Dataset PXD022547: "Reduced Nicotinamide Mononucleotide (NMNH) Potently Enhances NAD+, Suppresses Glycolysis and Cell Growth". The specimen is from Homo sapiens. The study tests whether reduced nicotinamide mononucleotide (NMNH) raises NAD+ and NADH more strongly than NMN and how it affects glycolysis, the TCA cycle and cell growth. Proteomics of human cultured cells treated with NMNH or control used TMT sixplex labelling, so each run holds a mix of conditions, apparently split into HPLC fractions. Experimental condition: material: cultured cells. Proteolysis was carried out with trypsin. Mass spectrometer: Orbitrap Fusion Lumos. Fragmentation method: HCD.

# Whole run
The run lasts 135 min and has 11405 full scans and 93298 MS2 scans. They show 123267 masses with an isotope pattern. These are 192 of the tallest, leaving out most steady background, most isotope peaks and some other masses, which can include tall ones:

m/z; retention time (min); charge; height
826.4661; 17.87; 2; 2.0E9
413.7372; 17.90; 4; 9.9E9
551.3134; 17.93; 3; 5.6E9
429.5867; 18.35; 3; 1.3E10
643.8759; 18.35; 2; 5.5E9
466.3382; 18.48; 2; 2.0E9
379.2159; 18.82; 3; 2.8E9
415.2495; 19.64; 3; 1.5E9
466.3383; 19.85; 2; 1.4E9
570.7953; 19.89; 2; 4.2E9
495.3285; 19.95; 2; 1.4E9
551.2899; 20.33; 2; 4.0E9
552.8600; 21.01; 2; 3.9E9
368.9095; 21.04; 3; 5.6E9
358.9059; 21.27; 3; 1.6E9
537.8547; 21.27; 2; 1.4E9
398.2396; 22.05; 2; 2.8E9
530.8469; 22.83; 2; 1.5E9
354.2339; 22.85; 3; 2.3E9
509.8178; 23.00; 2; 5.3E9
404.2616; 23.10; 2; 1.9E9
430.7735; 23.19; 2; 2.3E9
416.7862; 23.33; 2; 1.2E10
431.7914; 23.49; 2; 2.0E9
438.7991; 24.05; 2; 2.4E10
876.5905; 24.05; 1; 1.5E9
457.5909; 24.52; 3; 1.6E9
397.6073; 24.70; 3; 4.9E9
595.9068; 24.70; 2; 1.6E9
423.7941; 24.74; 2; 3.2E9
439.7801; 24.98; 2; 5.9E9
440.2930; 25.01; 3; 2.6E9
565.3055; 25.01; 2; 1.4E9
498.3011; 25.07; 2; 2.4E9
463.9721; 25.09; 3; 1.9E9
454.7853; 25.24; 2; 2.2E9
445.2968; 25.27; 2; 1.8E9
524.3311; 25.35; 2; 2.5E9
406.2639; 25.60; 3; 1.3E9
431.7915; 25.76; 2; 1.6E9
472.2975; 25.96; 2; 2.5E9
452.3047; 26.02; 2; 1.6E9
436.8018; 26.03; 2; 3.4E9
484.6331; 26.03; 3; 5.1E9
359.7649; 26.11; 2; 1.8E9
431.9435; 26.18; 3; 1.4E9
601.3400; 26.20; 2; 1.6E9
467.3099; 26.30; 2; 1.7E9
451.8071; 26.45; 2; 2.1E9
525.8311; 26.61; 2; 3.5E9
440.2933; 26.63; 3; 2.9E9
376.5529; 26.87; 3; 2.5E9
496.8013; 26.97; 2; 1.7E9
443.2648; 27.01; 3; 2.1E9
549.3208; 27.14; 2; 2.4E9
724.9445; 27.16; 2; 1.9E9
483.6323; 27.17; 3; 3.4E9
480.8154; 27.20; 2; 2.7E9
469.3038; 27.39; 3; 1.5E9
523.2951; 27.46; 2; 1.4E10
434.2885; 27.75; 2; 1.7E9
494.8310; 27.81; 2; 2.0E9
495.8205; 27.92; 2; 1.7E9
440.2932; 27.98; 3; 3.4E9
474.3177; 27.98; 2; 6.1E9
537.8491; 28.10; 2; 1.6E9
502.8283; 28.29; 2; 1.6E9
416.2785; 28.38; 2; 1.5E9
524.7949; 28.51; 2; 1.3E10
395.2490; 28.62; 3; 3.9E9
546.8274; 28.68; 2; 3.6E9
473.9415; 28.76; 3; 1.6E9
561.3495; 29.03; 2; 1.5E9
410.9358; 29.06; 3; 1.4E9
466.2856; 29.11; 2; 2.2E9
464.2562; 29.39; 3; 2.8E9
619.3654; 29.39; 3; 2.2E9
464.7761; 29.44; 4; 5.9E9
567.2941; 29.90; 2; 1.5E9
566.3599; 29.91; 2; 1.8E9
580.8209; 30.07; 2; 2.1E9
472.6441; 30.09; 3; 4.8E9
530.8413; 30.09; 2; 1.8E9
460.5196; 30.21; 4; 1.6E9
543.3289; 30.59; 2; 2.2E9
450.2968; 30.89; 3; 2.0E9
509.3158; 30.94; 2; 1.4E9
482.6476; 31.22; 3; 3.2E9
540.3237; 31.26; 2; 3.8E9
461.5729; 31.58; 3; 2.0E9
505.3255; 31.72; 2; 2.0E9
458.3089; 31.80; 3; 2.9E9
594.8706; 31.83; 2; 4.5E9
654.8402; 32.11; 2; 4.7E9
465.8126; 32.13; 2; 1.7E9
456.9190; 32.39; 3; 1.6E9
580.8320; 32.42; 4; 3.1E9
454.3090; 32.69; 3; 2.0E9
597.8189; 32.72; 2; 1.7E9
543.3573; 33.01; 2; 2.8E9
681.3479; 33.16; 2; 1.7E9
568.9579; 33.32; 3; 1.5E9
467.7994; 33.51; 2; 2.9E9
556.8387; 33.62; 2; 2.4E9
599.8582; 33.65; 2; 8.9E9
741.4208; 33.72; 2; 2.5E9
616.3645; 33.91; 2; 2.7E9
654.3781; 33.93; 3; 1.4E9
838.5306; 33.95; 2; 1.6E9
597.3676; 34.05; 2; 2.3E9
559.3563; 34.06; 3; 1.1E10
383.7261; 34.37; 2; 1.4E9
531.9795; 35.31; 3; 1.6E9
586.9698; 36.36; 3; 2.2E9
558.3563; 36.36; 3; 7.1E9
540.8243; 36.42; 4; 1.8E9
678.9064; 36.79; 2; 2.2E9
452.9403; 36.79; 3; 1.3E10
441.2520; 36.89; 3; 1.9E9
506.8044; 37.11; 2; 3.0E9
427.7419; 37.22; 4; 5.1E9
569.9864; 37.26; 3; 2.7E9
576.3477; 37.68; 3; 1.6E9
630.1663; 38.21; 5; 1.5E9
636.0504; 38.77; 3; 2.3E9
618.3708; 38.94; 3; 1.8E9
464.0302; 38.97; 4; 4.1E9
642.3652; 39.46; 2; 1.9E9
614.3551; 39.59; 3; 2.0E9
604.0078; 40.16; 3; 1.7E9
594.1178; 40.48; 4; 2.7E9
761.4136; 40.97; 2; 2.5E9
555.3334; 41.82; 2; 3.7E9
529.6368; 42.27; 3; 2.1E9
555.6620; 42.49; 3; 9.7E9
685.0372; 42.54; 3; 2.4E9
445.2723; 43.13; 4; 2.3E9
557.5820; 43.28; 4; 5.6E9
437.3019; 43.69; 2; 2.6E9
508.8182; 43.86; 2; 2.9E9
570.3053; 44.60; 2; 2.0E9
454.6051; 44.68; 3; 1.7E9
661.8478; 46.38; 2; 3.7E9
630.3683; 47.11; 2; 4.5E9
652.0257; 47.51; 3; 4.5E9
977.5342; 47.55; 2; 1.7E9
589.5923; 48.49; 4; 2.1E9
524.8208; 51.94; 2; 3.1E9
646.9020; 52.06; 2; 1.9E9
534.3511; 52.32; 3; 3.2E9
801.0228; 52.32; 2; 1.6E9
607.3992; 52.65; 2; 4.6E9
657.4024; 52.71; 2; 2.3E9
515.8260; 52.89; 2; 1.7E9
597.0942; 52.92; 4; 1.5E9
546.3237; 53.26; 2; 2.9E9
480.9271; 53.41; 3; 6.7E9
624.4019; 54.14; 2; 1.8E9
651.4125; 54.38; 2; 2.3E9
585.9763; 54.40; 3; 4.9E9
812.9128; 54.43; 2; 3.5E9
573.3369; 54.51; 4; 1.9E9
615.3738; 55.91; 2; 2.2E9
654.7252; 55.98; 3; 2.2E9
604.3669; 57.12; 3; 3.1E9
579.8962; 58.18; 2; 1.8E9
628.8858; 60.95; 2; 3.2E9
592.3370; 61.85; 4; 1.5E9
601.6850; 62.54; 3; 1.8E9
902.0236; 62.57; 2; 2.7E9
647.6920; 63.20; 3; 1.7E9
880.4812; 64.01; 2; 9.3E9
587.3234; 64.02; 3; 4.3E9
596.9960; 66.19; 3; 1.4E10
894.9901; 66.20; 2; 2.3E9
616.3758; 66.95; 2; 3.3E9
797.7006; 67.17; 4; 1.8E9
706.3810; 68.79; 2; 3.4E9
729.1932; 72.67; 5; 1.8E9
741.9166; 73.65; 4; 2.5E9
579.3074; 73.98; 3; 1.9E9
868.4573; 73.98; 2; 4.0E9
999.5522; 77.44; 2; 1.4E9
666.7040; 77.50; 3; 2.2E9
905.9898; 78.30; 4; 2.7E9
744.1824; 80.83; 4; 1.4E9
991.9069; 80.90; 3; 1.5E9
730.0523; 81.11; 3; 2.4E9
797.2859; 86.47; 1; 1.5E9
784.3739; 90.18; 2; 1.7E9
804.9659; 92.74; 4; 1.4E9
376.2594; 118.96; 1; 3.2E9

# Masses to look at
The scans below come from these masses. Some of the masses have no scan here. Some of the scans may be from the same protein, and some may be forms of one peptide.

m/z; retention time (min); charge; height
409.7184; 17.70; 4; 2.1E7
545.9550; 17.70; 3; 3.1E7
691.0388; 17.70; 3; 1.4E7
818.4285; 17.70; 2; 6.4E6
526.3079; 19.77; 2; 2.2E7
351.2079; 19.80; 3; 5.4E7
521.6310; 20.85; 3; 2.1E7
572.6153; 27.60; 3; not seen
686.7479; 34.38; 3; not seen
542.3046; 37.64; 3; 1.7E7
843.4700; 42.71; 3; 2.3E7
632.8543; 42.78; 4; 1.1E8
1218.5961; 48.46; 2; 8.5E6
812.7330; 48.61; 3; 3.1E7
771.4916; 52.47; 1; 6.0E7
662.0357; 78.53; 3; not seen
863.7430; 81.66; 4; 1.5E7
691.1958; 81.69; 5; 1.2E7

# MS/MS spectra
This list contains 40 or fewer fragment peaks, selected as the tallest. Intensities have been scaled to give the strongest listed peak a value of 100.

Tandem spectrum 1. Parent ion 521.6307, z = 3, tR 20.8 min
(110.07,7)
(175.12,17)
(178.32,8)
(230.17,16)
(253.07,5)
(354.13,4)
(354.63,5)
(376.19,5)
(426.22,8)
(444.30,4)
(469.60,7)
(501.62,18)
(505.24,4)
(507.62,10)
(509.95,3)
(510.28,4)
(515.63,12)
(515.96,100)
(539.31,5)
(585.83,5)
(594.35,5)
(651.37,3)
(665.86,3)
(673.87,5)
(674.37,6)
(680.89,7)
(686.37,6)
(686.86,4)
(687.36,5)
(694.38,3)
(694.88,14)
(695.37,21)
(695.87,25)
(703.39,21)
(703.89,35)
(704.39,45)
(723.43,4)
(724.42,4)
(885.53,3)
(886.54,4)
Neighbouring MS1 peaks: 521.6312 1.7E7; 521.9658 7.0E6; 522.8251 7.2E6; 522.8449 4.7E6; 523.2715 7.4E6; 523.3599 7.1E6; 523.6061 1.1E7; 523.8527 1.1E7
Matches: {"[TMT6plex]-K[TMT6plex]WREENSR": "firm, 99%"}
From: ER membrane protein complex subunit 2 (EMC2, Q15006)
Assigned peaks: 175.12 y1, 230.17 tag ion, 376.19 y3, 505.24 y4, 515.63 precursor-H2O(3+), 515.96 precursor-NH3(3+), 585.83 b5-NH3(2+), 594.35 b5(2+), 651.37 b6(2+), 686.37 b7-NH3(2+), 694.88 b7(2+), 695.37 b7(2+)+i, 695.87 b7(2+)+2i

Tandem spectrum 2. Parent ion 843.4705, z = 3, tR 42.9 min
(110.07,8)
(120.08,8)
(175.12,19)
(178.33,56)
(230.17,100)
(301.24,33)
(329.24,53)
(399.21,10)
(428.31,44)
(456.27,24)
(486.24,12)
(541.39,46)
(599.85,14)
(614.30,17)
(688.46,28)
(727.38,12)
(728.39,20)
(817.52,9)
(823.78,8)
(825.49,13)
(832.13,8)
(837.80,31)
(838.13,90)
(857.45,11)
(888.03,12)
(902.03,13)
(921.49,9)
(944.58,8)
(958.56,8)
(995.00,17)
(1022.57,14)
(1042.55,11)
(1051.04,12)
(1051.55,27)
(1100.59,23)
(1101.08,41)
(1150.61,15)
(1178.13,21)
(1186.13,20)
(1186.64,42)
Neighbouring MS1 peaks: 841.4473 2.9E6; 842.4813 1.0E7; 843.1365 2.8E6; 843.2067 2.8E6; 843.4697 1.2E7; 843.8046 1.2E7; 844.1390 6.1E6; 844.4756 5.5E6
Matches: {"[TMT6plex]-VVIFQQEQENK[TMT6plex]IQSHSR": "firm, 99%"}
From: Serine/threonine-protein phosphatase 2A 55 kDa regulatory subunit B alpha isoform (PPP2R2A, P63151)
Assigned peaks: 110.07 immonium H, 120.08 immonium F, 175.12 y1, 230.17 tag ion, 301.24 a1, 329.24 b1, 399.21 y3, 428.31 b2, 486.24 y4, 541.39 b3, 599.85 y8(2+), 614.30 y5, 688.46 b4, 727.38 y6, 728.39 y10(2+), 837.80 precursor-NH3(3+), 944.58 b6, 1042.55 y15-NH3(2+), 1051.04 y15(2+), 1051.55 y15(2+)+i, 1100.59 y16(2+), 1101.08 y16(2+)+i

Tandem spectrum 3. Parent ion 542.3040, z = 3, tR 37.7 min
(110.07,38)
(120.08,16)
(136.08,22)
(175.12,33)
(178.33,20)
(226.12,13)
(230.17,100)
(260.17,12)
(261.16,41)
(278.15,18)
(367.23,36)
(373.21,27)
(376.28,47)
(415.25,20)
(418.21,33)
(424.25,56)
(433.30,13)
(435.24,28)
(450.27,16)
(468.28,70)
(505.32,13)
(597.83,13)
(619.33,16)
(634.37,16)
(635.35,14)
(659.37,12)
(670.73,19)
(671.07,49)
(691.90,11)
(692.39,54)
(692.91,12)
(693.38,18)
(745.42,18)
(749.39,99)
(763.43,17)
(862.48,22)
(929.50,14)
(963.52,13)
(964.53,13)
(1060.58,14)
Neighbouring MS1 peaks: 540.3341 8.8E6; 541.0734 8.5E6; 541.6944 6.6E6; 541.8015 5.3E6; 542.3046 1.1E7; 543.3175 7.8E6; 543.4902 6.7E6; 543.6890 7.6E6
Matches: {"[TMT6plex]-HTPPTIGGSLPYR": "firm, 99%"}
From: Abl interactor 2 (ABI2, Q9NYB9)
Assigned peaks: 110.07 immonium H, 136.08 immonium Y, 175.12 y1, 230.17 tag ion, 367.23 b1, 373.21 b5-H2O(2+), 418.21 y3-NH3, 435.24 y3, 450.27 b2-H2O, 468.28 b2, 635.35 y5, 745.42 b5-H2O, 749.39 y7, 763.43 b5, 862.48 y8, 963.52 y9, 964.53 y9+i, 1060.58 y10

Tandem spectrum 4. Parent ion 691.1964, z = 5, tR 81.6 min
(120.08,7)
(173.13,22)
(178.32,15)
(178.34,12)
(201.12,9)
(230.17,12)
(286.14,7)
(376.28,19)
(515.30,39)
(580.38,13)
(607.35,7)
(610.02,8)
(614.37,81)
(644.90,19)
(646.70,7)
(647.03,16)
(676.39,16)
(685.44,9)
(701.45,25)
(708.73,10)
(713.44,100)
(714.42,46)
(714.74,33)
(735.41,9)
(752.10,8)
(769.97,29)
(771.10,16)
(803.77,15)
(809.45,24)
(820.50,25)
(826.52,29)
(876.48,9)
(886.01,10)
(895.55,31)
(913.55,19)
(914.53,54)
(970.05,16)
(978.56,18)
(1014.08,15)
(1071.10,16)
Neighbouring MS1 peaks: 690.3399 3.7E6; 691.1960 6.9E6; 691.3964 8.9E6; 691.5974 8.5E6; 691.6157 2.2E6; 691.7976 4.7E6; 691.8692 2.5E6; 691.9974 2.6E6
Matches: {"[TMT6plex]-IGDVVLSIDGINAQGMTHLEAQNK[TMT6plex]IK[TMT6plex]": "firm, 99%"}
From: PDZ and LIM domain protein 5 (PDLIM5, Q96HC4)
Assigned peaks: 173.13 int. LS-CO, 201.12 int. LS, 230.17 tag ion, 286.14 int. IDG, 376.28 y1, 515.30 b3, 580.38 y6(2+), 610.02 y12(3+), 614.37 b4, 644.90 y7(2+), 676.39 y14(3+), 685.44 a5, 701.45 y8(2+), 713.44 b5, 752.10 y16(3+), 769.97 y9(2+), 771.10 y17(3+), 809.45 y18(3+), 820.50 y10(2+), 826.52 b6, 886.01 y11(2+), 895.55 b7-H2O, 913.55 b7, 914.53 y12(2+), 970.05 y13-NH3(2+), 978.56 y13(2+), 1014.08 y14(2+), 1071.10 y15(2+)

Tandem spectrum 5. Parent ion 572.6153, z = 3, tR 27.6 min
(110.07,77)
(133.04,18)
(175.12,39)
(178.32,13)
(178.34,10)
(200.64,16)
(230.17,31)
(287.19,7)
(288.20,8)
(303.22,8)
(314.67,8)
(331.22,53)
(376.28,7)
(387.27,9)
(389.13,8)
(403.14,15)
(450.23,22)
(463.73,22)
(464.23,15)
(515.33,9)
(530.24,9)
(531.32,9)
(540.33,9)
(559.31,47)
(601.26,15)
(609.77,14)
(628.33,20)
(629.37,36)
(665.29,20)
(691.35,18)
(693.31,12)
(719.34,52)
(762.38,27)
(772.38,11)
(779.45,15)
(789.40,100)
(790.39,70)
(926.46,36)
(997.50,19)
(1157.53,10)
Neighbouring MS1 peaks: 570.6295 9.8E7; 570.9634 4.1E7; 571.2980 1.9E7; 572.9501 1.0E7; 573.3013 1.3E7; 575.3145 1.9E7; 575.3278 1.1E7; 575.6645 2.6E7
Matches: {"[TMT6plex]-TPMC[Carbamidomethyl]AHC[Carbamidomethyl]NQVIR": "firm, 99%"}
From: PDZ and LIM domain protein 5 (PDLIM5, Q96HC4)
Assigned peaks: 110.07 immonium H, 133.04 immonium C(cam), 175.12 y1, 230.17 tag ion, 288.20 y2, 303.22 a1, 331.22 b1, 387.27 y3, 389.13 int. PMC[Carbamidomethyl], 403.14 int. C[Carbamidomethyl]NQ, 463.73 y7(2+), 515.33 y4, 531.32 a3, 559.31 b3, 601.26 b8(2+), 629.37 y5, 665.29 b9(2+), 691.35 a4, 693.31 y11(2+), 719.34 b4, 762.38 a5, 789.40 y6, 790.39 b5, 926.46 y7, 997.50 y8, 1157.53 y9

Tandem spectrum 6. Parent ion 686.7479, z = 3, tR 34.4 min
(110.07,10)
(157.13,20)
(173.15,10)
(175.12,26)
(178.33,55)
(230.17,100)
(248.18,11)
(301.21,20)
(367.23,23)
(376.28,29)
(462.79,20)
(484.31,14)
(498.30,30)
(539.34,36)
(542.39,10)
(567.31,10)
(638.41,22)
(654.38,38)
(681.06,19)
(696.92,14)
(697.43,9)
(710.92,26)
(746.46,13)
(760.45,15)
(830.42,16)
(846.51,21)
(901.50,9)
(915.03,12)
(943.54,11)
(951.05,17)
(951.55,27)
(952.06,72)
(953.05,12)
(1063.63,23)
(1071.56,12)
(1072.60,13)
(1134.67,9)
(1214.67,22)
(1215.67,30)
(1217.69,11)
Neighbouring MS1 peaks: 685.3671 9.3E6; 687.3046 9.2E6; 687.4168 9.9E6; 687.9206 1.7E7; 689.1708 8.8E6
Matches: {"[TMT6plex]-HAEK[TMT6plex]APTNIVYK[TMT6plex]": "firm, 99%"}
From: Replication protein A 32 kDa subunit (RPA2, P15927)
Assigned peaks: 110.07 immonium H, 230.17 tag ion, 367.23 b1, 376.28 y1, 462.79 b4(2+), 498.30 b5(2+), 539.34 y2, 567.31 b3, 638.41 y3, 654.38 b8(2+), 681.06 precursor-NH3(3+), 710.92 b9(2+), 746.46 y9(2+), 760.45 b10(2+), 846.51 y11(2+), 1063.63 y7, 1134.67 y8

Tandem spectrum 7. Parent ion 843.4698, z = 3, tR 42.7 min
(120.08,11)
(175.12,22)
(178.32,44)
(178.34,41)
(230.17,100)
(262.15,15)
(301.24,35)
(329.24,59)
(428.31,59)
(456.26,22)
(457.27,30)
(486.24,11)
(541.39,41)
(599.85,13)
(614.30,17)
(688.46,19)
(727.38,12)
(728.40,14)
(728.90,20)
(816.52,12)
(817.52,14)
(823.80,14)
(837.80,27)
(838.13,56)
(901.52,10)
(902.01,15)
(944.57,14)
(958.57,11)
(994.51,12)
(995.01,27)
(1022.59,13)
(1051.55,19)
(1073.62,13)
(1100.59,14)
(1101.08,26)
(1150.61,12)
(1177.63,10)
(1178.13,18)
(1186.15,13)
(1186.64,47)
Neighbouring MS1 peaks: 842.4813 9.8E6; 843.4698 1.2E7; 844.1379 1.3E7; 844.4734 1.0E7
The same precursor as scan 2 and at about the same time. Recurring here: scan 2's b6, y1, y4, y5, y6, y8(2+), y10(2+) and y16(2+).
Matches: {"[TMT6plex]-VVIFQQEQENK[TMT6plex]IQSHSR": "firm, 99%"}
From: Serine/threonine-protein phosphatase 2A 55 kDa regulatory subunit B alpha isoform (PPP2R2A, P63151)
Assigned peaks: 120.08 immonium F, 175.12 y1, 230.17 tag ion, 262.15 y2, 301.24 a1, 329.24 b1, 428.31 b2, 486.24 y4, 541.39 b3, 599.85 y8(2+), 614.30 y5, 688.46 b4, 727.38 y6, 728.40 y10(2+), 728.90 y10(2+)+i, 816.52 b5, 837.80 precursor-NH3(3+), 838.13 precursor-NH3(3+)+i, 901.52 b11(2+), 902.01 b11(2+)+i, 944.57 b6, 994.51 y14(2+), 995.01 y14(2+)+i, 1073.62 b7, 1100.59 y16(2+), 1177.63 b16(2+), 1178.13 b16(2+)+i

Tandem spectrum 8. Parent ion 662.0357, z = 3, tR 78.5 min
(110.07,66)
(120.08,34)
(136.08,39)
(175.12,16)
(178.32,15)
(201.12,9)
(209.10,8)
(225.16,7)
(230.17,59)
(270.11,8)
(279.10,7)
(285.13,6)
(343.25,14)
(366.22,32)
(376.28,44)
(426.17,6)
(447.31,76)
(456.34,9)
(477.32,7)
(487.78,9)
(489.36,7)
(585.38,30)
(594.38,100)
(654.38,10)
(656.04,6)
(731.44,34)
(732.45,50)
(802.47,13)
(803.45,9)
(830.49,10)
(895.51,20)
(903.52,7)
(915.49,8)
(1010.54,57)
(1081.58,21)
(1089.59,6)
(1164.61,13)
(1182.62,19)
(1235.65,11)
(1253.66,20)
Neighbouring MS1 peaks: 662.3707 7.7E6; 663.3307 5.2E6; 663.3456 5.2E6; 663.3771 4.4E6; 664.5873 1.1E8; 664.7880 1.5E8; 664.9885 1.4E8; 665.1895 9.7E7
Matches: {"[TMT6plex]-LLEFYDATAHFAK[TMT6plex]": "firm, 99%"}
From: Conserved oligomeric Golgi complex subunit 7 (COG7, P83436)
Assigned peaks: 110.07 immonium H, 120.08 immonium F, 136.08 immonium Y, 209.10 int. AH, 230.17 tag ion, 279.10 int. YD, 285.13 int. HF, 343.25 b1, 366.22 y4(2+), 376.28 y1, 426.17 int. FYD, 447.31 y2, 456.34 b2, 487.78 y7(2+), 585.38 b3, 594.38 y3, 731.44 y4, 732.45 b4, 802.47 y5, 895.51 b5, 903.52 y6, 1010.54 b6, 1081.58 b7, 1089.59 y8, 1164.61 b8-H2O, 1182.62 b8, 1235.65 b9-H2O, 1253.66 b9

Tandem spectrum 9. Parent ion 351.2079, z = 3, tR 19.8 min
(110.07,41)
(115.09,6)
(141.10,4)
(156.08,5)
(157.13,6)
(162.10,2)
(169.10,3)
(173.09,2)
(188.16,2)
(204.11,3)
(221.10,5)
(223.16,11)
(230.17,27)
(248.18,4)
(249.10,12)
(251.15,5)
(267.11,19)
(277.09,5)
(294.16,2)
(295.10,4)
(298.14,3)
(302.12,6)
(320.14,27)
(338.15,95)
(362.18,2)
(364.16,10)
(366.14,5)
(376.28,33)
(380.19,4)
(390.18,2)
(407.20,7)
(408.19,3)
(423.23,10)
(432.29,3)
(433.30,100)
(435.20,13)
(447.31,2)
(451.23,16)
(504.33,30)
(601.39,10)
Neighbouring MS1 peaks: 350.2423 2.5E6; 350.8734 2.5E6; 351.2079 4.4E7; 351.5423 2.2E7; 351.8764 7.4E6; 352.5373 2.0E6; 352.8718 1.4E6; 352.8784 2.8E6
Matches: {"AEHIPAGK[TMT6plex]": "firm, 99%"}
From: PDZ and LIM domain protein 5 (PDLIM5, Q96HC4)
Assigned peaks: 110.07 immonium H, 141.10 int. PA-CO, 169.10 int. PA, 173.09 a2, 223.16 int. HI-CO, 230.17 tag ion, 249.10 int. EH-H2O, 251.15 int. HI, 267.11 int. EH, 320.14 b3-H2O, 338.15 b3, 362.18 int. EHI-H2O, 376.28 y1, 380.19 int. EHI, 423.23 a4, 433.30 y2, 451.23 b4, 504.33 y3, 601.39 y4

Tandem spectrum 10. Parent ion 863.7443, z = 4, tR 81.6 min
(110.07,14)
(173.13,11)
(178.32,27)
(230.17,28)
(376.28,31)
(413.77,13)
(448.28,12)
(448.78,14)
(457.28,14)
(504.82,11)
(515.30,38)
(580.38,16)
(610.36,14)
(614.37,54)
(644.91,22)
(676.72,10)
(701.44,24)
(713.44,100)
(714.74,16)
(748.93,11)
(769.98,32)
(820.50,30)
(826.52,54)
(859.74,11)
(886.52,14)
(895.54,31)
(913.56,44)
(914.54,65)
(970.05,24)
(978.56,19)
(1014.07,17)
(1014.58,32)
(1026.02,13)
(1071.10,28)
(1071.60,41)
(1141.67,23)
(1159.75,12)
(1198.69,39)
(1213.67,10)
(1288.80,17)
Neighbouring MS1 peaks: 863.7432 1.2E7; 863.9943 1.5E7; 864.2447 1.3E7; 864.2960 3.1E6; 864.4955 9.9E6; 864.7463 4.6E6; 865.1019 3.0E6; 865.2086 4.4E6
The same neutral mass as scan 4, at another charge and at about the same time. The peaks in common include that scan's y7(2+), y8(2+), y9(2+), y10(2+), y12(2+), y13(2+), y14(2+) and y15(2+).
Matches: {"[TMT6plex]-IGDVVLSIDGINAQGMTHLEAQNK[TMT6plex]IK[TMT6plex]": "firm, 99%"}
From: PDZ and LIM domain protein 5 (PDLIM5, Q96HC4)
Assigned peaks: 110.07 immonium H, 230.17 tag ion, 376.28 y1, 515.30 b3, 580.38 y6(2+), 614.37 b4, 644.91 y7(2+), 701.44 y8(2+), 713.44 b5, 769.98 y9(2+), 820.50 y10(2+), 826.52 b6, 895.54 b7-H2O, 913.56 b7, 914.54 y12(2+), 970.05 y13-NH3(2+), 978.56 y13(2+), 1014.07 y14(2+), 1014.58 y14(2+)+i, 1071.10 y15(2+), 1071.60 y15(2+)+i, 1141.67 b9, 1159.75 y6, 1198.69 b10, 1213.67 y18(2+), 1288.80 y7

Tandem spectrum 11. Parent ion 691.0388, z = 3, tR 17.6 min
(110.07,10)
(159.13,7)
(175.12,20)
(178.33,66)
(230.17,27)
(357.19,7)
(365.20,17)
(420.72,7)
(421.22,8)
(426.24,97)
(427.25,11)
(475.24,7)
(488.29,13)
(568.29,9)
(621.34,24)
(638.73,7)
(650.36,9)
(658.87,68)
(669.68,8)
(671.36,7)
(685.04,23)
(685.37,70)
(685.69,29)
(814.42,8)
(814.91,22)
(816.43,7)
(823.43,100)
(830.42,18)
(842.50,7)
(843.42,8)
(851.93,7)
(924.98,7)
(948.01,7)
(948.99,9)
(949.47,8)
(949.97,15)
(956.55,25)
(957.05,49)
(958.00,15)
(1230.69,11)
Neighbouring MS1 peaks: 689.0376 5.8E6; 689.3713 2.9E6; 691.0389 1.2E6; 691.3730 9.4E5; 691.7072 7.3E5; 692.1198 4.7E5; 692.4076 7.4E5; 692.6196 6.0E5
Matches: {"[TMT6plex]-RGSQGDSK[TMT6plex]QQN[Deamidated]GPPR": "fair, 65%"}
From: PDZ and LIM domain protein 5 (PDLIM5, Q96HC4), if the peptide is right
Assigned peaks: 175.12 y1, 230.17 tag ion, 426.24 y4, 621.34 y9(2+), 814.42 b11-H2O(2+), 814.91 y13(2+), 823.43 b11(2+), 830.42 b6, 843.42 y14(2+), 851.93 b12(2+), 948.99 b14(2+)

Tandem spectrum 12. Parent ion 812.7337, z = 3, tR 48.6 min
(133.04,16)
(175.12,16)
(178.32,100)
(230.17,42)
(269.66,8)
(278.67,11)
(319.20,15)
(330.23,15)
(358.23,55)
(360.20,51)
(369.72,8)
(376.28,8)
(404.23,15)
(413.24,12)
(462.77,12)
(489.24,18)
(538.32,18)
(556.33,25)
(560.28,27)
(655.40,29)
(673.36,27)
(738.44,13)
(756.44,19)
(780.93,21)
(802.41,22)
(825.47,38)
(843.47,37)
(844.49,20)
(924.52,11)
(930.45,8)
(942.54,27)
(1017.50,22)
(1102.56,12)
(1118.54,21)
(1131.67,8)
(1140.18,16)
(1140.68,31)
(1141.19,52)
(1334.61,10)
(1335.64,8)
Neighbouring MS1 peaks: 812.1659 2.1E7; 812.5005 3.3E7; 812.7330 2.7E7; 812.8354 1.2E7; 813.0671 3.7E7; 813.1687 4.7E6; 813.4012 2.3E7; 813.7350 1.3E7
Matches: {"[TMT6plex]-QPTVTSVC[Carbamidomethyl]SETSQELAEGQR": "firm, 99%"}
From: PDZ and LIM domain protein 5 (PDLIM5, Q96HC4)
Assigned peaks: 133.04 immonium C(cam), 175.12 y1, 230.17 tag ion, 330.23 a1, 358.23 b1, 360.20 y3, 489.24 y4, 538.32 b3-H2O, 556.33 b3, 560.28 y5, 655.40 b4, 673.36 y6, 738.44 b5-H2O, 756.44 b5, 802.41 y7, 825.47 b6-H2O, 843.47 b6, 924.52 b7-H2O, 930.45 y8, 942.54 b7, 1017.50 y9, 1118.54 y10, 1334.61 y12

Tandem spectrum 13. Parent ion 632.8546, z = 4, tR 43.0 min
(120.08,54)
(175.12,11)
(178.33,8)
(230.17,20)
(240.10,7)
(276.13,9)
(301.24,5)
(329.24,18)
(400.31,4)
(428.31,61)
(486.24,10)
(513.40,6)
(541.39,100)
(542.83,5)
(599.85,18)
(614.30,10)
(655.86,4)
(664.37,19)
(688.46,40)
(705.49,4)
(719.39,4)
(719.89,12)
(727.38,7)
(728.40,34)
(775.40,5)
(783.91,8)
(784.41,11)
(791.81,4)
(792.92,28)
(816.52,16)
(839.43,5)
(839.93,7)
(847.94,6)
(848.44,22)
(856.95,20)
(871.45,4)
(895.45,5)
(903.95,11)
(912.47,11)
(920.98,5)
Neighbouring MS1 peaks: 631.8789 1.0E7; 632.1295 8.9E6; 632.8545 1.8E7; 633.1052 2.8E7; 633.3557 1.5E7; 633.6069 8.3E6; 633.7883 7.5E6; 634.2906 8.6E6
Same neutral mass as scan 2, at another charge and at about the same time. Shared peaks include scan 2's b3, b4, y1, y4, y5, y6, y8(2+) and y10(2+).
Matches: {"[TMT6plex]-VVIFQQEQENK[TMT6plex]IQSHSR": "firm, 99%"}
From: Serine/threonine-protein phosphatase 2A 55 kDa regulatory subunit B alpha isoform (PPP2R2A, P63151)
Assigned peaks: 120.08 immonium F, 175.12 y1, 230.17 tag ion, 276.13 int. FQ, 301.24 a1, 329.24 b1, 400.31 a2, 428.31 b2, 486.24 y4, 513.40 a3, 541.39 b3, 542.83 y7(2+), 599.85 y8(2+), 614.30 y5, 655.86 y9-NH3(2+), 664.37 y9(2+), 688.46 b4, 719.39 y10-H2O(2+), 719.89 y10-NH3(2+), 727.38 y6, 728.40 y10(2+), 783.91 y11-H2O(2+), 784.41 y11-NH3(2+), 792.92 y11(2+), 816.52 b5, 847.94 y12-H2O(2+), 848.44 y12-NH3(2+), 856.95 y12(2+), 912.47 y13-NH3(2+), 920.98 y13(2+)

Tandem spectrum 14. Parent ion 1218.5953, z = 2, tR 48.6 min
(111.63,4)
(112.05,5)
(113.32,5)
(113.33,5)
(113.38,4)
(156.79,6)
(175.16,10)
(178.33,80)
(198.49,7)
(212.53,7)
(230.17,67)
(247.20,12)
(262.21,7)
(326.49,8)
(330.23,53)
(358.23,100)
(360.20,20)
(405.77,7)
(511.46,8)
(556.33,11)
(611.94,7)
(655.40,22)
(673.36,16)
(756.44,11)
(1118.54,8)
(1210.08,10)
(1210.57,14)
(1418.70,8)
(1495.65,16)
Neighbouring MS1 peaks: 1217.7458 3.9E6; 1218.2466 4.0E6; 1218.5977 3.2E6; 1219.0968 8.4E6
The same neutral mass as scan 12, at another charge and at about the same time. Shared peaks include scan 12's b1, b3, b4, b5, y3, y6 and y10.
Matches: {"[TMT6plex]-QPTVTSVC[Carbamidomethyl]SETSQELAEGQR": "good, 90%"}
From: PDZ and LIM domain protein 5 (PDLIM5, Q96HC4)
Assigned peaks: 230.17 tag ion, 330.23 a1, 358.23 b1, 360.20 y3, 556.33 b3, 655.40 b4, 673.36 y6, 756.44 b5, 1118.54 y10, 1210.08 precursor-NH3(2+)

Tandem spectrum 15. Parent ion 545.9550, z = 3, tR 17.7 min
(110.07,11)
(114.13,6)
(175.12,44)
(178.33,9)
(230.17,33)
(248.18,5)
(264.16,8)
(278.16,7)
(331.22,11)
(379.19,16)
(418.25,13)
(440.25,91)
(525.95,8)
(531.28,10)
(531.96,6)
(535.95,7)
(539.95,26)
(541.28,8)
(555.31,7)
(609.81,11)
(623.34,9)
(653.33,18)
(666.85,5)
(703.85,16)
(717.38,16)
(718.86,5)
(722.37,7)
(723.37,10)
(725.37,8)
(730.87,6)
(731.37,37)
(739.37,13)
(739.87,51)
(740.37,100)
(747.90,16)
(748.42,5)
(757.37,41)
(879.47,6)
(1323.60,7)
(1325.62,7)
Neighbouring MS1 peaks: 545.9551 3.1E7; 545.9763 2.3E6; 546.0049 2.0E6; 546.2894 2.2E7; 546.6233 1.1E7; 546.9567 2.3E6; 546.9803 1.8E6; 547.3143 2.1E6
Matches: {"[TMT6plex]-TSHSDMK[TMT6plex]SER": "firm, 99%"}
From: Transcriptional repressor p66-alpha (GATAD2A, Q86YP4)
Assigned peaks: 110.07 immonium H, 175.12 y1, 230.17 tag ion, 278.16 b3(2+), 331.22 b1, 379.19 b5(2+), 418.25 b2, 440.25 y5(2+), 539.95 precursor-H2O(3+), 541.28 y7(2+), 555.31 b3, 609.81 y8(2+), 623.34 b7(2+), 653.33 y9(2+), 666.85 b8(2+), 722.37 b9-H2O(2+), 731.37 b9(2+), 757.37 b5

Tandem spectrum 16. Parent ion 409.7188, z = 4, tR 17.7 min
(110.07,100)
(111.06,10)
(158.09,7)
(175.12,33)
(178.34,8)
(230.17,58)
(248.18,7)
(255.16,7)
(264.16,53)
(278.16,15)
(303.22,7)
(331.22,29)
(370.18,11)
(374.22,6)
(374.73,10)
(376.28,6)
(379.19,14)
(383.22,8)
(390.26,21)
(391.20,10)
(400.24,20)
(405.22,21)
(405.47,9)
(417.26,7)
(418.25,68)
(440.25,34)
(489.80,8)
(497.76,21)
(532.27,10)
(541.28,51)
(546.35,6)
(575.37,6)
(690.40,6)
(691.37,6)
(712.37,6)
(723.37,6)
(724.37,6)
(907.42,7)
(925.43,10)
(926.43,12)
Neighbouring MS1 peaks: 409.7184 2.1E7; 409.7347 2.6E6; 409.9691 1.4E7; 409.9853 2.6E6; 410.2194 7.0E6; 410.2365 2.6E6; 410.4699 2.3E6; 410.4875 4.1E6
Same neutral mass as scan 15, in a different charge state and at about the same time. Shared peaks include that scan's b1, b2, b3(2+), b5(2+), y1, y5(2+) and y7(2+).
Matches: {"[TMT6plex]-TSHSDMK[TMT6plex]SER": "firm, 99%"}
From: Transcriptional repressor p66-alpha (GATAD2A, Q86YP4)
Assigned peaks: 110.07 immonium H, 158.09 y1-NH3, 175.12 y1, 230.17 tag ion, 278.16 b3(2+), 303.22 a1, 331.22 b1, 370.18 b5-H2O(2+), 374.73 y4(2+), 379.19 b5(2+), 390.26 a2, 391.20 y3, 400.24 b2-H2O, 405.22 precursor-H2O(4+), 405.47 precursor-H2O(4+)+i, 418.25 b2, 440.25 y5(2+), 497.76 y6(2+), 532.27 y7-H2O(2+), 541.28 y7(2+), 691.37 int. SDMK[TMT6plex]

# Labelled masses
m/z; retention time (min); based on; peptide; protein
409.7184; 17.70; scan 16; [TMT6plex]-TSHSDMK[TMT6plex]SER; GATAD2A
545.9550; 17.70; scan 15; [TMT6plex]-TSHSDMK[TMT6plex]SER; GATAD2A
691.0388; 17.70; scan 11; [TMT6plex]-RGSQGDSK[TMT6plex]QQN[Deamidated]GPPR (uncertain); PDLIM5, if the peptide is right
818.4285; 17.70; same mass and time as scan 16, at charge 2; [TMT6plex]-TSHSDMK[TMT6plex]SER; GATAD2A
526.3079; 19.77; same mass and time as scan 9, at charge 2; AEHIPAGK[TMT6plex]; PDLIM5
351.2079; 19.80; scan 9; AEHIPAGK[TMT6plex]; PDLIM5
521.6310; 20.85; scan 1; [TMT6plex]-K[TMT6plex]WREENSR; EMC2
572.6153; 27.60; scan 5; [TMT6plex]-TPMC[Carbamidomethyl]AHC[Carbamidomethyl]NQVIR; PDLIM5
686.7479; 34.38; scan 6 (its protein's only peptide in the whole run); [TMT6plex]-HAEK[TMT6plex]APTNIVYK[TMT6plex]; RPA2 (rests on one peptide)
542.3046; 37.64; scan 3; [TMT6plex]-HTPPTIGGSLPYR; ABI2
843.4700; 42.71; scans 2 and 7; [TMT6plex]-VVIFQQEQENK[TMT6plex]IQSHSR; PPP2R2A
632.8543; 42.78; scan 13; [TMT6plex]-VVIFQQEQENK[TMT6plex]IQSHSR; PPP2R2A
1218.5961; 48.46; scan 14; [TMT6plex]-QPTVTSVC[Carbamidomethyl]SETSQELAEGQR; PDLIM5
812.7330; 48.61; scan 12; [TMT6plex]-QPTVTSVC[Carbamidomethyl]SETSQELAEGQR; PDLIM5
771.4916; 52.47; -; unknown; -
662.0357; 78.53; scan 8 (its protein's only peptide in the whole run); [TMT6plex]-LLEFYDATAHFAK[TMT6plex]; COG7 (rests on one peptide)
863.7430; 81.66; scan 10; [TMT6plex]-IGDVVLSIDGINAQGMTHLEAQNK[TMT6plex]IK[TMT6plex]; PDLIM5
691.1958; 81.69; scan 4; [TMT6plex]-IGDVVLSIDGINAQGMTHLEAQNK[TMT6plex]IK[TMT6plex]; PDLIM5

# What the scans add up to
- Scans 4, 5, 9, 10, 12 and 14: 4 peptides of PDZ and LIM domain protein 5 (PDLIM5, Q96HC4). These scans cover residues 46-71, 206-225, 408-415 and 417-428 of its 596 residues. Scan 11 may belong here too.